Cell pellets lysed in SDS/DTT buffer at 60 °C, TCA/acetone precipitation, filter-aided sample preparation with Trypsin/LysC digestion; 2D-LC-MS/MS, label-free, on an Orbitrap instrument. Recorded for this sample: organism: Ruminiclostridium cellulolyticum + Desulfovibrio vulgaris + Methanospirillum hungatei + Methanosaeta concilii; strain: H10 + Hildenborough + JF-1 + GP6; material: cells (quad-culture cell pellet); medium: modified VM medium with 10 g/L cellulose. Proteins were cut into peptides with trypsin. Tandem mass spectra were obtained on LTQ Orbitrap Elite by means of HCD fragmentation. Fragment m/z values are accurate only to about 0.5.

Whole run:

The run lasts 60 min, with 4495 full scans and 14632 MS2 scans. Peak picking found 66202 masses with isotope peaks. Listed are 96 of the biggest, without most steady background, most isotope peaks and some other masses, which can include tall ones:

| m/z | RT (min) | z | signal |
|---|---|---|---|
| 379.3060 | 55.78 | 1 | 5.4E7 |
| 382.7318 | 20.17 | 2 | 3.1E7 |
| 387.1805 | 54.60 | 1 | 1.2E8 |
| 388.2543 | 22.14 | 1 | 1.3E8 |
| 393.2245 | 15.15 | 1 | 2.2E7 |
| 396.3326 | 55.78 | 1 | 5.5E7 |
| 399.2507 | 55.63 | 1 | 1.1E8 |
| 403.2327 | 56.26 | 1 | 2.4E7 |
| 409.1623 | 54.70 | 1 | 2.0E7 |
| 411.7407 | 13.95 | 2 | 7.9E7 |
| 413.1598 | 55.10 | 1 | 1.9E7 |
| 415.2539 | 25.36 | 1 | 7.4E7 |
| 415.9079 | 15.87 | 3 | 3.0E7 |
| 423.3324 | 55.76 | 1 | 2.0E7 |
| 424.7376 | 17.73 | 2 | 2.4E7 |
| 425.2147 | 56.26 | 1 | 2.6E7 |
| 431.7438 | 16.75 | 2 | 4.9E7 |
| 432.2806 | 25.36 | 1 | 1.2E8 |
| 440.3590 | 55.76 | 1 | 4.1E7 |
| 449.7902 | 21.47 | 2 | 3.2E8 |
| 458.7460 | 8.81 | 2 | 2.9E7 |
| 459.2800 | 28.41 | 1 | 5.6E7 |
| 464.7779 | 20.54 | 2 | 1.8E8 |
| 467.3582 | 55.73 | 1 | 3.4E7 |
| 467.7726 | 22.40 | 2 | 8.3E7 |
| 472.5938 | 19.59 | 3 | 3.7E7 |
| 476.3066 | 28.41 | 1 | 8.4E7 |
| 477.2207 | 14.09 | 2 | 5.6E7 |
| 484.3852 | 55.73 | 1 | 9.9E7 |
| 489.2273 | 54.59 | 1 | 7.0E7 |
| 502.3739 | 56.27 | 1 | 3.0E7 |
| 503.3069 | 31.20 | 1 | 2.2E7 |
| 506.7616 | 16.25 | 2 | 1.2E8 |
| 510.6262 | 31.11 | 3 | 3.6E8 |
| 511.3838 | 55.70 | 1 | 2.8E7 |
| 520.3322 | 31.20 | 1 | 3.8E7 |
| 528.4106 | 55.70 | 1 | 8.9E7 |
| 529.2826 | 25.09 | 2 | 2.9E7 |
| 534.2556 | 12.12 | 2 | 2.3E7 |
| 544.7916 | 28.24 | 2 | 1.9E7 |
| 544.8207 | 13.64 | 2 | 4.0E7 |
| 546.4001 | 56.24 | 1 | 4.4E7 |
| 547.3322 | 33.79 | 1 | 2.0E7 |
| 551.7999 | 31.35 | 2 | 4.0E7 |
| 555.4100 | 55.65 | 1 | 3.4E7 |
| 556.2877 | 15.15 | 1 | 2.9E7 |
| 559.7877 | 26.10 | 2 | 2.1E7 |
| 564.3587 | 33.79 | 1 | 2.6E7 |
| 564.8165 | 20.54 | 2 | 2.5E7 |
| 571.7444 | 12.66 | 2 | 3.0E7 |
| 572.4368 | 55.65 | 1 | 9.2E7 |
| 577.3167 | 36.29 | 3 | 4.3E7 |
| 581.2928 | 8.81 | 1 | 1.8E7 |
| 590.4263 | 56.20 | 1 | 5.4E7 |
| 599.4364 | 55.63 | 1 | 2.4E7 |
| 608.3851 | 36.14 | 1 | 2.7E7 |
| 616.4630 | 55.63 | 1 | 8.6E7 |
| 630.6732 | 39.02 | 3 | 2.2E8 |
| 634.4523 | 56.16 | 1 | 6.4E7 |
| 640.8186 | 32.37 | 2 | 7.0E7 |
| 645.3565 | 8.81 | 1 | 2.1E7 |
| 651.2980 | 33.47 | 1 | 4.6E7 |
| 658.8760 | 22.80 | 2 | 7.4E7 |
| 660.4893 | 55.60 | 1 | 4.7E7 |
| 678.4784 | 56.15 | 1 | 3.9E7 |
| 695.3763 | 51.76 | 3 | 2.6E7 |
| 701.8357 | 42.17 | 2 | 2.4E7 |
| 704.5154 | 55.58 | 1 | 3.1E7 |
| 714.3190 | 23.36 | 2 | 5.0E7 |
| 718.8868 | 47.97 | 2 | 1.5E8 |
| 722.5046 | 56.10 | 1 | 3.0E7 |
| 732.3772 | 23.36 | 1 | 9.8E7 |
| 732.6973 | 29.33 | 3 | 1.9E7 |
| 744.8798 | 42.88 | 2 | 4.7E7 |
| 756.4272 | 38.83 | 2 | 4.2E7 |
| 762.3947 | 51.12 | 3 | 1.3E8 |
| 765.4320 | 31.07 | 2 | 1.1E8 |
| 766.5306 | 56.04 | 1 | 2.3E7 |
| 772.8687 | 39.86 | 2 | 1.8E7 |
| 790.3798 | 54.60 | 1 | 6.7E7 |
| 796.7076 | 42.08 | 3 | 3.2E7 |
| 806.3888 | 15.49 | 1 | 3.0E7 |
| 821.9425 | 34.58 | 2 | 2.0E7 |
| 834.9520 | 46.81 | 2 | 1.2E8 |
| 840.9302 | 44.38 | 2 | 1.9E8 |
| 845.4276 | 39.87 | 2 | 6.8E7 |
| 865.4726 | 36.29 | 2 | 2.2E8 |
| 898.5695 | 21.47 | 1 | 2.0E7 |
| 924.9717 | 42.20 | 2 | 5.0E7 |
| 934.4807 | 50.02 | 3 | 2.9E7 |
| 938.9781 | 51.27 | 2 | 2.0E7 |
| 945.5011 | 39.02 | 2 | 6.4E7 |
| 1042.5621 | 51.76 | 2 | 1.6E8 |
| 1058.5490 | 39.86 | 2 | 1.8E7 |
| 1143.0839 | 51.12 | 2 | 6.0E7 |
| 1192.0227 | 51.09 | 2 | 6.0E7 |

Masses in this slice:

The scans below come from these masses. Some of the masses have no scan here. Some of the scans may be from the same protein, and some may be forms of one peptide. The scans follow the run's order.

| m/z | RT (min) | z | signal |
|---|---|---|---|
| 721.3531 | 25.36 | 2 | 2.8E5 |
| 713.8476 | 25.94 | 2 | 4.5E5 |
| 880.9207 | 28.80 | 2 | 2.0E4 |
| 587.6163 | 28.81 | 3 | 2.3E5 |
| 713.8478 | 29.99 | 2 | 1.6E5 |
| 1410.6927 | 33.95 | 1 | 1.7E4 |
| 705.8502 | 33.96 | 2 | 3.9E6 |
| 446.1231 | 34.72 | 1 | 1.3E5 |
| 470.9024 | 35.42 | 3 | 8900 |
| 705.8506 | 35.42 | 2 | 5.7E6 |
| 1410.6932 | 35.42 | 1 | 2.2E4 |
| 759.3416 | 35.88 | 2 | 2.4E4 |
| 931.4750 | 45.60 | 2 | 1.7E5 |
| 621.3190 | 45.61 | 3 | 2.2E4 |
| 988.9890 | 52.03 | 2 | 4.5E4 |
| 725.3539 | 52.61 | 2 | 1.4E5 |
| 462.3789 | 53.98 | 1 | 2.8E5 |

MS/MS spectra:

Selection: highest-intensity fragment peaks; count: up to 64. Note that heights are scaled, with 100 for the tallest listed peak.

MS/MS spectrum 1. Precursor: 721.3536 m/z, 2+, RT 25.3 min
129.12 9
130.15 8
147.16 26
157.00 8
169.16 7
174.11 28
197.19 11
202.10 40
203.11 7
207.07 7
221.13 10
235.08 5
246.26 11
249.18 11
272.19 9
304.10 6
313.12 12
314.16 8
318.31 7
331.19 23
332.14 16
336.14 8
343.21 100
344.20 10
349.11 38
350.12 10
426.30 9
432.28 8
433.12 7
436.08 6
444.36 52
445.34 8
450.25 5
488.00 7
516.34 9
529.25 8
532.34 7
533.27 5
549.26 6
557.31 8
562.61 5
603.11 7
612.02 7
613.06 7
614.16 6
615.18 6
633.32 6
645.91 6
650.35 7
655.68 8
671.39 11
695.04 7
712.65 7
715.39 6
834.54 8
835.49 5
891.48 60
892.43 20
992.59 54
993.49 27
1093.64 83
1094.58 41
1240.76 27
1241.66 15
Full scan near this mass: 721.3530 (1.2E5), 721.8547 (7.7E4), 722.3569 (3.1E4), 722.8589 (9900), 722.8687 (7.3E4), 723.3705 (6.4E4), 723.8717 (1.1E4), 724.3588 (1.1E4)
Plausible peptides:
1. NSFTTGM(+31.99)NITPVK 0.90
From: Extracellular solute-binding protein family 1 (Ccel_2112, B8I424)
Assigned peaks:
| m/z | ion |
|---|---|
| 129.12 | y1-H2O |
| 147.16 | y1 |
| 174.11 | a2 |
| 202.10 | b2 |
| 246.26 | y2 |
| 331.19 | b3-H2O |
| 343.21 | y3 |
| 349.11 | b3 |
| 350.12 | b3 M+1 |
| 426.30 | y4-H2O |
| 432.28 | b4-H2O |
| 444.36 | y4 |
| 445.34 | y4 M+1 |
| 450.25 | b4 |
| 557.31 | y5 |
| 671.39 | y6 |
| 834.54 | y7 |
| 835.49 | y7 M+1 |
| 891.48 | y8 |
| 892.43 | y8 M+1 |
| 992.59 | y9 |
| 993.49 | y9 M+1 |
| 1093.64 | y10 |
| 1094.58 | y10 M+1 |
| 1240.76 | y11 |
| 1241.66 | y11 M+1 |

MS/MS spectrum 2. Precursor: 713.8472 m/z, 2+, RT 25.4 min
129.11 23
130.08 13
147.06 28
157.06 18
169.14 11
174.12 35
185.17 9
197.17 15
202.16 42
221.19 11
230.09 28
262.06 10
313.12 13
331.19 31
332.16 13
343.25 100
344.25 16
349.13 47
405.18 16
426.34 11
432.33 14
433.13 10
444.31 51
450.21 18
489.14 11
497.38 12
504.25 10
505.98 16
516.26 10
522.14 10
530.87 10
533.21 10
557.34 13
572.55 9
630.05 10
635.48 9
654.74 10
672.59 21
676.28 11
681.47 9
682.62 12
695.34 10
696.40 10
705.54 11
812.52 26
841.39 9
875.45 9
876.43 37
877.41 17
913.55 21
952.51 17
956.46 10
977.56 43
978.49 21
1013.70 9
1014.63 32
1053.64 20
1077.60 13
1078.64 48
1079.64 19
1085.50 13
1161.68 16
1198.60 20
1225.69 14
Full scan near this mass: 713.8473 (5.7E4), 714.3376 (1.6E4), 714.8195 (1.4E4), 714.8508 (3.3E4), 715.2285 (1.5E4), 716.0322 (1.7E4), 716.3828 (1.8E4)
Relative to scan 1, the neutral mass is about 15.01 Da lighter. Recurring here: scan 1's b2, b3, b4, y1, y3, y4 and y5. Moved by the same mass: scan 1's y8 to 876.43, y9 to 977.56, y10 to 1078.64, y11 to 1225.69.
Plausible peptides:
1. NSFTTGM(+15.99)N(+0.98)ITPVK 0.98
From: Extracellular solute-binding protein family 1 (Ccel_2112, B8I424)
Assigned peaks:
| m/z | ion |
|---|---|
| 129.11 | y1-H2O |
| 147.06 | y1 |
| 174.12 | a2 |
| 185.17 | b2-NH3 |
| 202.16 | b2 |
| 331.19 | b3-H2O |
| 343.25 | y3 |
| 349.13 | b3 |
| 426.34 | y4-H2O |
| 444.31 | y4 |
| 450.21 | b4 |
| 533.21 | b5-H2O |
| 557.34 | y5 |
| 876.43 | y8 |
| 877.41 | y8 M+1 |
| 977.56 | y9 |
| 978.49 | y9 M+1 |
| 1078.64 | y10 |
| 1079.64 | y10 M+1 |
| 1225.69 | y11 |

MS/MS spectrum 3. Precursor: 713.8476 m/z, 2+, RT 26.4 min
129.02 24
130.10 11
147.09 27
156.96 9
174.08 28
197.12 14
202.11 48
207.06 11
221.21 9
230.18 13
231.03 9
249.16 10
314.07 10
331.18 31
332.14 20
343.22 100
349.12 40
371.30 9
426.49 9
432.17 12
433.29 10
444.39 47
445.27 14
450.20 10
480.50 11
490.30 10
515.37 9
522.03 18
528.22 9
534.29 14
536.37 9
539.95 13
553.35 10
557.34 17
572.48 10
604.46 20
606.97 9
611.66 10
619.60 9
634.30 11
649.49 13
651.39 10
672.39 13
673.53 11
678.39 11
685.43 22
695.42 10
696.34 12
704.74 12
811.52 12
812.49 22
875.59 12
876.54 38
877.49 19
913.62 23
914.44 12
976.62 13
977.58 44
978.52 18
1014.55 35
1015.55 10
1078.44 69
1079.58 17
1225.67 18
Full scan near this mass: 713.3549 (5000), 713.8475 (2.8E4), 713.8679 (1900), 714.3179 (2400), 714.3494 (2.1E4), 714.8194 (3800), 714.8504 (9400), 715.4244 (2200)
The same precursor as scan 2. Shared peaks include scan 2's y1, y3, y4, y5, y8, y9, y10 and y11.
Plausible peptides:
1. NSFTTGM(+15.99)N(+0.98)ITPVK 0.98
From: Extracellular solute-binding protein family 1 (Ccel_2112, B8I424)
Assigned peaks:
| m/z | ion |
|---|---|
| 129.02 | y1-H2O |
| 147.09 | y1 |
| 174.08 | a2 |
| 202.11 | b2 |
| 331.18 | b3-H2O |
| 343.22 | y3 |
| 349.12 | b3 |
| 432.17 | b4-H2O |
| 444.39 | y4 |
| 445.27 | y4 M+1 |
| 450.20 | b4 |
| 534.29 | b5-NH3 |
| 539.95 | y10++ |
| 557.34 | y5 |
| 672.39 | y6 |
| 704.74 | prec-H2O++ |
| 876.54 | y8 |
| 877.49 | y8 M+1 |
| 977.58 | y9 |
| 978.52 | y9 M+1 |
| 1078.44 | y10 |
| 1079.58 | y10 M+1 |
| 1225.67 | y11 |

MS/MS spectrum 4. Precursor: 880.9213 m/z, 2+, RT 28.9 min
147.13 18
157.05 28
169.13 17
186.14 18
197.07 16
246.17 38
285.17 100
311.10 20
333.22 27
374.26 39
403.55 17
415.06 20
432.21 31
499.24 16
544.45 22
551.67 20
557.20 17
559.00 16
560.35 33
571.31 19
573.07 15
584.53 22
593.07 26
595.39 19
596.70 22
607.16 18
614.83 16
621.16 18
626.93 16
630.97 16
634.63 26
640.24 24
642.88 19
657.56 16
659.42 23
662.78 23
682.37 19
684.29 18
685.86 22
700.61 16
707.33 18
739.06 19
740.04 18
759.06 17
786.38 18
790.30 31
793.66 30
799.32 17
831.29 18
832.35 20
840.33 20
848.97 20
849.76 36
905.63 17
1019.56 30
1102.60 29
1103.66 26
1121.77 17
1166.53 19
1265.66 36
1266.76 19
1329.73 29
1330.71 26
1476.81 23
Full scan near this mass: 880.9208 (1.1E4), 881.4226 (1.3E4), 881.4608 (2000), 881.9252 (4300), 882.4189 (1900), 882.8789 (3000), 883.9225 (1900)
Plausible peptides:
1. VGQFYM(+15.99)DNMDAVKVK 0.95
From: Extracellular solute-binding protein family 1 (Ccel_2112, B8I424)
Assigned peaks:
| m/z | ion |
|---|---|
| 147.13 | y1 |
| 157.05 | b2 |
| 246.17 | y2 |
| 285.17 | b3 |
| 374.26 | y3 |
| 432.21 | b4 |
| 544.45 | y5 |
| 595.39 | b5 |
| 659.42 | y6 |
| 739.06 | y12++ |
| 790.30 | y7 |
| 840.33 | b7-NH3 |
| 1019.56 | y9 |
| 1166.53 | y10 |
| 1329.73 | y11 |
| 1330.71 | y11 M+1 |
| 1476.81 | y12 |

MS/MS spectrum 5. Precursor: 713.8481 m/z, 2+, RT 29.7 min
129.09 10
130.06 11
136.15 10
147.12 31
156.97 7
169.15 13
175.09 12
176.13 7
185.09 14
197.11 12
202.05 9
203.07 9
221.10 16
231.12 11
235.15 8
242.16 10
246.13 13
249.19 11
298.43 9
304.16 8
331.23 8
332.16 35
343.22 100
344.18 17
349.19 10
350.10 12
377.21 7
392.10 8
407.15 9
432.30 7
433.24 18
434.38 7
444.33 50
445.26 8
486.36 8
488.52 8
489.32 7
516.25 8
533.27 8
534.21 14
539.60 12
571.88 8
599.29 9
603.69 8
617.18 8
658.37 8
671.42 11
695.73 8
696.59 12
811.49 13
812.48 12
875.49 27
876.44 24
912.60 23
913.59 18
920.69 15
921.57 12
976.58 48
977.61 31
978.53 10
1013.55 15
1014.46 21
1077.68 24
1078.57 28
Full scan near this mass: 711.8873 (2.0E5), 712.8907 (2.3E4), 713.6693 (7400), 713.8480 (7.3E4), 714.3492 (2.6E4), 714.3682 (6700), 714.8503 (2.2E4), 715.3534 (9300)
The same precursor as scan 3, but 3 min later. A modification may sit on another residue here, which would move the fragments between the two sites. Recurring here: scan 3's y1, y3, y4 and y10++.
Plausible peptides:
1. N(+0.98)SFTTGM(+15.99)NITPVK 0.55
2. NSFTTGM(+15.99)N(+0.98)ITPVK 0.35
The site of the modification is ambiguous.
From: Extracellular solute-binding protein family 1 (Ccel_2112, B8I424)
Assigned peaks (top candidate):
| m/z | ion |
|---|---|
| 129.09 | y1-H2O |
| 147.12 | y1 |
| 175.09 | a2 |
| 185.09 | b2-H2O |
| 203.07 | b2 |
| 246.13 | y2 |
| 332.16 | b3-H2O |
| 343.22 | y3 |
| 350.10 | b3 |
| 433.24 | b4-H2O |
| 434.38 | b4-H2O M+1 |
| 444.33 | y4 |
| 445.26 | y4 M+1 |
| 534.21 | b5-H2O |
| 539.60 | y10++ |
| 671.42 | y6 |
| 875.49 | y8 |
| 976.58 | y9 |
| 977.61 | y9 M+1 |
| 1077.68 | y10 |

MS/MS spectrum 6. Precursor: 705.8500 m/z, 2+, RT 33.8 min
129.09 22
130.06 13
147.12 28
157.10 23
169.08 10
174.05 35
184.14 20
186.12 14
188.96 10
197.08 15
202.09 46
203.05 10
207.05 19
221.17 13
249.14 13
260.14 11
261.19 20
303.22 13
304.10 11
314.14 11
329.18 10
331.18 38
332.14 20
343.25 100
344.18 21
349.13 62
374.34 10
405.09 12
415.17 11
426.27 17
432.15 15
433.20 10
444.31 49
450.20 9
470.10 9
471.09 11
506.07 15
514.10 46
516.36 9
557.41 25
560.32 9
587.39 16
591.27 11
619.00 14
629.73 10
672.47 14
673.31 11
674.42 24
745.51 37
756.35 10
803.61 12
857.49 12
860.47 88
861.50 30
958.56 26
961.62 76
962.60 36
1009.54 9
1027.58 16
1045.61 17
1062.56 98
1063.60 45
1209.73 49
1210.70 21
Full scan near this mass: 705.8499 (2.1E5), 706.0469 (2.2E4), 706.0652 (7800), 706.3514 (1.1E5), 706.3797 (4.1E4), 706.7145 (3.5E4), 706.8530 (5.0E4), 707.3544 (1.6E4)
Compared with scan 2, this peptide measures about 15.99 Da lighter. The peaks in common include that scan's b2, b3, b4, y1, y3, y4 and y5. Shifted by that mass: scan 2's y8 to 860.47, y9 to 961.62, y10 to 1062.56, y11 to 1209.73.
Plausible peptides:
1. NSFTTGMN(+0.98)ITPVK 0.99
From: Extracellular solute-binding protein family 1 (Ccel_2112, B8I424)
Assigned peaks:
| m/z | ion |
|---|---|
| 129.09 | y1-H2O |
| 147.12 | y1 |
| 174.05 | a2 |
| 184.14 | b2-H2O |
| 202.09 | b2 |
| 331.18 | b3-H2O |
| 343.25 | y3 |
| 349.13 | b3 |
| 426.27 | y4-H2O |
| 432.15 | b4-H2O |
| 444.31 | y4 |
| 450.20 | b4 |
| 557.41 | y5 |
| 591.27 | b6-NH3 |
| 672.47 | y6 |
| 860.47 | y8 |
| 861.50 | y8 M+1 |
| 961.62 | y9 |
| 962.60 | y9 M+1 |
| 1062.56 | y10 |
| 1063.60 | y10 M+1 |
| 1209.73 | y11 |
| 1210.70 | y11 M+1 |

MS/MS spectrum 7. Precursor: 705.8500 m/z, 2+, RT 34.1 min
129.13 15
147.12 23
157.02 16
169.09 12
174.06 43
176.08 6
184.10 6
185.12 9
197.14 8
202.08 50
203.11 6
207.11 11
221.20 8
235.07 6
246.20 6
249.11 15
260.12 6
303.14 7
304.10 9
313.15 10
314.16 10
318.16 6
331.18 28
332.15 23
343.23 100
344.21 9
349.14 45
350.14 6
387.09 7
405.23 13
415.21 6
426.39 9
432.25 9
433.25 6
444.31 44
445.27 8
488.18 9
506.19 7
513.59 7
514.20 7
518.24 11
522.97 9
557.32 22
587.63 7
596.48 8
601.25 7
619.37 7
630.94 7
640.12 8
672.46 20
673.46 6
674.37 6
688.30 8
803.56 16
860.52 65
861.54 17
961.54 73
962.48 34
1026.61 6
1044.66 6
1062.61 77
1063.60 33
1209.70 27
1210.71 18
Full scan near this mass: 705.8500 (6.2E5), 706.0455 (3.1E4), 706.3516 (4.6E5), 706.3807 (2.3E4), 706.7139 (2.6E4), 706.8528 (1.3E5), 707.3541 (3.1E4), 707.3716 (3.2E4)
The same precursor as scan 6 and at about the same time. The peaks in common include scan 6's y3, y4, y5, y6, y8, y9, y10 and y11.
Plausible peptides:
1. NSFTTGMN(+0.98)ITPVK 0.99
From: Extracellular solute-binding protein family 1 (Ccel_2112, B8I424)
Assigned peaks:
| m/z | ion |
|---|---|
| 129.13 | y1-H2O |
| 147.12 | y1 |
| 174.06 | a2 |
| 184.10 | b2-H2O |
| 185.12 | b2-NH3 |
| 202.08 | b2 |
| 246.20 | y2 |
| 331.18 | b3-H2O |
| 343.23 | y3 |
| 349.14 | b3 |
| 350.14 | b3 M+1 |
| 426.39 | y4-H2O |
| 432.25 | b4-H2O |
| 444.31 | y4 |
| 445.27 | y4 M+1 |
| 522.97 | y10-H2O++ |
| 557.32 | y5 |
| 596.48 | y11-H2O++ |
| 672.46 | y6 |
| 673.46 | y6 M+1 |
| 803.56 | y7 |
| 860.52 | y8 |
| 861.54 | y8 M+1 |
| 961.54 | y9 |
| 962.48 | y9 M+1 |
| 1044.66 | y10-H2O |
| 1062.61 | y10 |
| 1063.60 | y10 M+1 |
| 1209.70 | y11 |
| 1210.71 | y11 M+1 |

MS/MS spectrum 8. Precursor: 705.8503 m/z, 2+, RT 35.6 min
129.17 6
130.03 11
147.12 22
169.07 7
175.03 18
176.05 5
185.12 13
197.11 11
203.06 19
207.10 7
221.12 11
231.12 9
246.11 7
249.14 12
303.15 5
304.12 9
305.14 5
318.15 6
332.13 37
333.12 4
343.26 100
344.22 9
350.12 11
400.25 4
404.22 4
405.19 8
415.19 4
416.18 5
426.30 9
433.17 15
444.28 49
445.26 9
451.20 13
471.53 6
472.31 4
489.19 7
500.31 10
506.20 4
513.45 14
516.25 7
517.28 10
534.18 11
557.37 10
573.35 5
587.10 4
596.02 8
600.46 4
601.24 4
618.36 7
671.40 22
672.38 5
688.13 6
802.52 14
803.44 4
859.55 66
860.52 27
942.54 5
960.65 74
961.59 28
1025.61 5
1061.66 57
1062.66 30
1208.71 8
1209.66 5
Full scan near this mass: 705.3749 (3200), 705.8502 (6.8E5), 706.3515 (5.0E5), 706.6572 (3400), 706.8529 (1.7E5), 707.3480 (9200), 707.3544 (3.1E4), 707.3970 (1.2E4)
Same precursor as scan 6, but 2 min later. A modification may sit on another residue here, which would move the fragments between the two sites. The peaks in common include scan 6's y1, y3, y4 and y5.
Plausible peptides:
1. N(+0.98)SFTTGMNITPVK 0.98
From: Extracellular solute-binding protein family 1 (Ccel_2112, B8I424)
Assigned peaks:
| m/z | ion |
|---|---|
| 129.17 | y1-H2O |
| 130.03 | y1-NH3 |
| 147.12 | y1 |
| 175.03 | a2 |
| 185.12 | b2-H2O |
| 203.06 | b2 |
| 246.11 | y2 |
| 332.13 | b3-H2O |
| 343.26 | y3 |
| 350.12 | b3 |
| 426.30 | y4-H2O |
| 433.17 | b4-H2O |
| 444.28 | y4 |
| 445.26 | y4 M+1 |
| 451.20 | b4 |
| 534.18 | b5-H2O |
| 557.37 | y5 |
| 671.40 | y6 |
| 672.38 | y6 M+1 |
| 802.52 | y7 |
| 803.44 | y7 M+1 |
| 859.55 | y8 |
| 860.52 | y8 M+1 |
| 942.54 | y9-H2O |
| 960.65 | y9 |
| 961.59 | y9 M+1 |
| 1061.66 | y10 |
| 1062.66 | y10 M+1 |
| 1208.71 | y11 |
| 1209.66 | y11 M+1 |

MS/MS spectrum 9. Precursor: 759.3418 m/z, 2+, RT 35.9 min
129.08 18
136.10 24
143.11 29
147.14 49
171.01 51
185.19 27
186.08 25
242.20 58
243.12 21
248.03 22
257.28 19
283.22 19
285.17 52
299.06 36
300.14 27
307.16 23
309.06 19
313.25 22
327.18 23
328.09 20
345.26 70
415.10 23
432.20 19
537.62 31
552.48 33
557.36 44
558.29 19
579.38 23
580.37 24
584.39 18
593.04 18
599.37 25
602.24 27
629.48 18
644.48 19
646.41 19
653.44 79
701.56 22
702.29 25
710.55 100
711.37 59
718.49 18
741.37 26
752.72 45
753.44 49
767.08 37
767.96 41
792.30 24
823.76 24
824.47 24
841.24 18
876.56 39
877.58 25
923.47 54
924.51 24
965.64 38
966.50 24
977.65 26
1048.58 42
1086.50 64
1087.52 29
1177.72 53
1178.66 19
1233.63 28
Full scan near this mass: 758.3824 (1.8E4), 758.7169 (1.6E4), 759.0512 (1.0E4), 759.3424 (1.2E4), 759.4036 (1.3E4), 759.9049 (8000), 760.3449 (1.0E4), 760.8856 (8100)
Against scan 4, this peptide measures about 243.16 Da lighter. Shared peaks include scan 4's b3 and y1. Shifted by that mass: scan 4's y10 to 923.47 (y8 here), y11 to 1086.50 (y9 here), y12 to 1233.63 (y10 here).
Plausible peptides:
1. VGQFYMDNMDAVK 0.99
From: Extracellular solute-binding protein family 1 (Ccel_2112, B8I424)
Assigned peaks:
| m/z | ion |
|---|---|
| 129.08 | a2 or y1-H2O |
| 136.10 | imm Y |
| 147.14 | y1 |
| 257.28 | a3 |
| 285.17 | b3 |
| 432.20 | y4 or b4 |
| 792.30 | y7 |
| 923.47 | y8 |
| 924.51 | y8 M+1 |
| 1086.50 | y9 |
| 1087.52 | y9 M+1 |
| 1233.63 | y10 |

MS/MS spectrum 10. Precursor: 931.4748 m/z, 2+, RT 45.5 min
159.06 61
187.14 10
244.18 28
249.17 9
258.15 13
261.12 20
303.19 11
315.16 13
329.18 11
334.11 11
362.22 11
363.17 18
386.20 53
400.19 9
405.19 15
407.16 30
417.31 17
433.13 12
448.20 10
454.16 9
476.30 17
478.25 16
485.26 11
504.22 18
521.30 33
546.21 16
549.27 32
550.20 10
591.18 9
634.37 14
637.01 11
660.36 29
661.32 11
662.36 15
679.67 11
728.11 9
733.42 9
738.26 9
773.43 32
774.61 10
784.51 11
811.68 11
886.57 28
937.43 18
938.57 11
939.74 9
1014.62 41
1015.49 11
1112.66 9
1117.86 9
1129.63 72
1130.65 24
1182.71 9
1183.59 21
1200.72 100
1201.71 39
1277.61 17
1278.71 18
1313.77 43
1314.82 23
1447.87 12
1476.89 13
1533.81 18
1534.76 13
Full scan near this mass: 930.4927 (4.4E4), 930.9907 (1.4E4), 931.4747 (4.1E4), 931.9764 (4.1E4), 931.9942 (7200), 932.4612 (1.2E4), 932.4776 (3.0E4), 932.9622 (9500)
Plausible peptides:
1. AAWGYIADQILNENGVK 0.99
From: Extracellular solute-binding protein family 1 (Ccel_2112, B8I424)
Assigned peaks:
| m/z | ion |
|---|---|
| 159.06 | imm W |
| 303.19 | y3 |
| 329.18 | b3 |
| 386.20 | b4 |
| 400.19 | y4-NH3 |
| 417.31 | y4 |
| 521.30 | a5 |
| 546.21 | y5 |
| 549.27 | b5 |
| 550.20 | b5 M+1 |
| 634.37 | a6 |
| 660.36 | y6 |
| 661.32 | y6 M+1 |
| 662.36 | b6 |
| 733.42 | b7 |
| 773.43 | y7 |
| 774.61 | y7 M+1 |
| 886.57 | y8 |
| 1014.62 | y9 |
| 1015.49 | y9 M+1 |
| 1129.63 | y10 |
| 1130.65 | y10 M+1 |
| 1183.59 | y11-NH3 |
| 1200.72 | y11 |
| 1201.71 | y11 M+1 |
| 1313.77 | y12 |
| 1314.82 | y12 M+1 |
| 1476.89 | y13 |
| 1533.81 | y14 |
| 1534.76 | y14 M+1 |

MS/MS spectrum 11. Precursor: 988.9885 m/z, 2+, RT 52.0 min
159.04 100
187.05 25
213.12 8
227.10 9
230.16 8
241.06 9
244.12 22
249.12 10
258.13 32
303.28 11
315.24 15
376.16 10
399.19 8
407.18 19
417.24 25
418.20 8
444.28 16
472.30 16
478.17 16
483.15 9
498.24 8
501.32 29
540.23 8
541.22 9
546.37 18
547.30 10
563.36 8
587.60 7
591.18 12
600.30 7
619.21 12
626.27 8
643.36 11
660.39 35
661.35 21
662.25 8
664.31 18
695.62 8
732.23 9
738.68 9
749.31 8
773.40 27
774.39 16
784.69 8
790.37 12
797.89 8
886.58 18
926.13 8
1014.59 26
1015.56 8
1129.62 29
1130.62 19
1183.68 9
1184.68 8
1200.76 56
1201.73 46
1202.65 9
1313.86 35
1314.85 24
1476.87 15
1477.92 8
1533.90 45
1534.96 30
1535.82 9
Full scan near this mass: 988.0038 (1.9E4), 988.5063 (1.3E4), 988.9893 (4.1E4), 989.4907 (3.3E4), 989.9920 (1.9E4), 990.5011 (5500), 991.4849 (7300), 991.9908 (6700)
Compared with scan 10, the neutral mass is about 115.03 Da heavier. The peaks in common include scan 10's y7, y8, y9, y10, y11, y12, y13 and y14. Moved by the same mass: scan 10's b3 to 444.28 (b4 here), b4 to 501.32 (b5 here), b5 to 664.31 (b6 here).
Plausible peptides:
1. DAAWGYIADQILNENGVK 0.99
From: Extracellular solute-binding protein family 1 (Ccel_2112, B8I424)
Assigned peaks:
| m/z | ion |
|---|---|
| 187.05 | b2 |
| 230.16 | a3 |
| 258.13 | b3 |
| 303.28 | y3 |
| 399.19 | y4-H2O |
| 417.24 | y4 |
| 418.20 | y4 M+1 |
| 444.28 | b4 |
| 483.15 | b5-H2O |
| 501.32 | b5 |
| 546.37 | y5 |
| 643.36 | y6-NH3 |
| 660.39 | y6 |
| 664.31 | b6 |
| 749.31 | a7 |
| 773.40 | y7 |
| 774.39 | y7 M+1 |
| 886.58 | y8 |
| 1014.59 | y9 |
| 1015.56 | y9 M+1 |
| 1129.62 | y10 |
| 1130.62 | y10 M+1 |
| 1183.68 | y11-NH3 |
| 1184.68 | y11-NH3 M+1 |
| 1200.76 | y11 |
| 1201.73 | y11 M+1 |
| 1313.86 | y12 |
| 1314.85 | y12 M+1 |
| 1476.87 | y13 |
| 1477.92 | y13 M+1 |
| 1533.90 | y14 |
| 1534.96 | y14 M+1 |

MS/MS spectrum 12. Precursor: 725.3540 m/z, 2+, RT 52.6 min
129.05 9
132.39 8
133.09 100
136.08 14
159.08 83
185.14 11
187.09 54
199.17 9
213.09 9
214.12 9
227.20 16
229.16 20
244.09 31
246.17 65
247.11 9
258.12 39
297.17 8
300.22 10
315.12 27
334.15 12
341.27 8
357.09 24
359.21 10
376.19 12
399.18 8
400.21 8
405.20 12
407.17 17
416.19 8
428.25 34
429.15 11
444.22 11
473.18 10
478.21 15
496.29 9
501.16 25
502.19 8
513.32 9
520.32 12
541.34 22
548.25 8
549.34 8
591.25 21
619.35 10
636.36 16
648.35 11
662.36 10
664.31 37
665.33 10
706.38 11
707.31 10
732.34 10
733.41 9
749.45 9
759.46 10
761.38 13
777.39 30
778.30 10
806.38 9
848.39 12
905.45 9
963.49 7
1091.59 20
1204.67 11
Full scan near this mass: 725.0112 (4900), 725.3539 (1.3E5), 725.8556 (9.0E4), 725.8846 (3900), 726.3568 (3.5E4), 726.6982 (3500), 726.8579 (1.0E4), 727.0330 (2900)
Compared with scan 11, the neutral mass is about 527.27 Da lighter. Recurring here: scan 11's b2, b3, b4, b5 and b6. Shifted by that mass: that scan's y6 to 133.09 (y1 here), y7 to 246.17 (y2 here), y8 to 359.21 (y3 here).
Plausible peptides:
1. DAAWGYIADQILN 0.99
From: Extracellular solute-binding protein family 1 (Ccel_2112, B8I424)
Assigned peaks:
| m/z | ion |
|---|---|
| 133.09 | y1 |
| 136.08 | imm Y |
| 187.09 | b2 |
| 229.16 | y2-NH3 |
| 246.17 | y2 |
| 258.12 | b3 |
| 341.27 | y3-H2O |
| 359.21 | y3 |
| 416.19 | a4 |
| 444.22 | b4 |
| 473.18 | a5 |
| 501.16 | b5 |
| 502.19 | b5 M+1 |
| 664.31 | b6 |
| 665.33 | b6 M+1 |
| 759.46 | b7-H2O |
| 777.39 | b7 |
| 778.30 | b7 M+1 |
| 848.39 | b8 |
| 963.49 | b9 |
| 1091.59 | b10 |
| 1204.67 | b11 |

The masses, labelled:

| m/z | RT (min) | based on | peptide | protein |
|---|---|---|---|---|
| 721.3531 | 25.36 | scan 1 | NSFTTGM(+31.99)NITPVK | Extracellular solute-binding protein family 1 (B8I424) |
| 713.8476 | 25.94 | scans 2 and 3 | NSFTTGM(+15.99)N(+0.98)ITPVK | Extracellular solute-binding protein family 1 (B8I424) |
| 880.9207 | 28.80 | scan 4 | VGQFYM(+15.99)DNMDAVKVK | Extracellular solute-binding protein family 1 (B8I424) |
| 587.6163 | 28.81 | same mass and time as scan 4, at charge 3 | VGQFYM(+15.99)DNMDAVKVK | Extracellular solute-binding protein family 1 (B8I424) |
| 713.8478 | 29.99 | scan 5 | N(+0.98)SFTTGM(+15.99)NITPVK (site uncertain) | Extracellular solute-binding protein family 1 (B8I424) |
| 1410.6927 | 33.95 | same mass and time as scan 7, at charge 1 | NSFTTGMN(+0.98)ITPVK | Extracellular solute-binding protein family 1 (B8I424) |
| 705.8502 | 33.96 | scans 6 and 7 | NSFTTGMN(+0.98)ITPVK | Extracellular solute-binding protein family 1 (B8I424) |
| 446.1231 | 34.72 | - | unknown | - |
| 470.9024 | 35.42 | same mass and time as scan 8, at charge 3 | N(+0.98)SFTTGMNITPVK | Extracellular solute-binding protein family 1 (B8I424) |
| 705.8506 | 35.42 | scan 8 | N(+0.98)SFTTGMNITPVK | Extracellular solute-binding protein family 1 (B8I424) |
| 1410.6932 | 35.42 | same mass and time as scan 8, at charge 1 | N(+0.98)SFTTGMNITPVK | Extracellular solute-binding protein family 1 (B8I424) |
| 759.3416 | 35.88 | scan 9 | VGQFYMDNMDAVK | Extracellular solute-binding protein family 1 (B8I424) |
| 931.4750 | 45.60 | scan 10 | AAWGYIADQILNENGVK | Extracellular solute-binding protein family 1 (B8I424) |
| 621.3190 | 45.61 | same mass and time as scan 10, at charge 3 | AAWGYIADQILNENGVK | Extracellular solute-binding protein family 1 (B8I424) |
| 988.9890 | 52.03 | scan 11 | DAAWGYIADQILNENGVK | Extracellular solute-binding protein family 1 (B8I424) |
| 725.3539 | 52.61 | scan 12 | DAAWGYIADQILN | Extracellular solute-binding protein family 1 (B8I424) |
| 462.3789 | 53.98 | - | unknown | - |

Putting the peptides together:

- Scans 1, 2, 3, 4, 5, 6, 7, 8, 9, 10, 11 and 12: 6 peptides of Extracellular solute-binding protein family 1 (Ccel_2112, B8I424). These scans cover residues 339-369 and 390-404 of its 449 residues.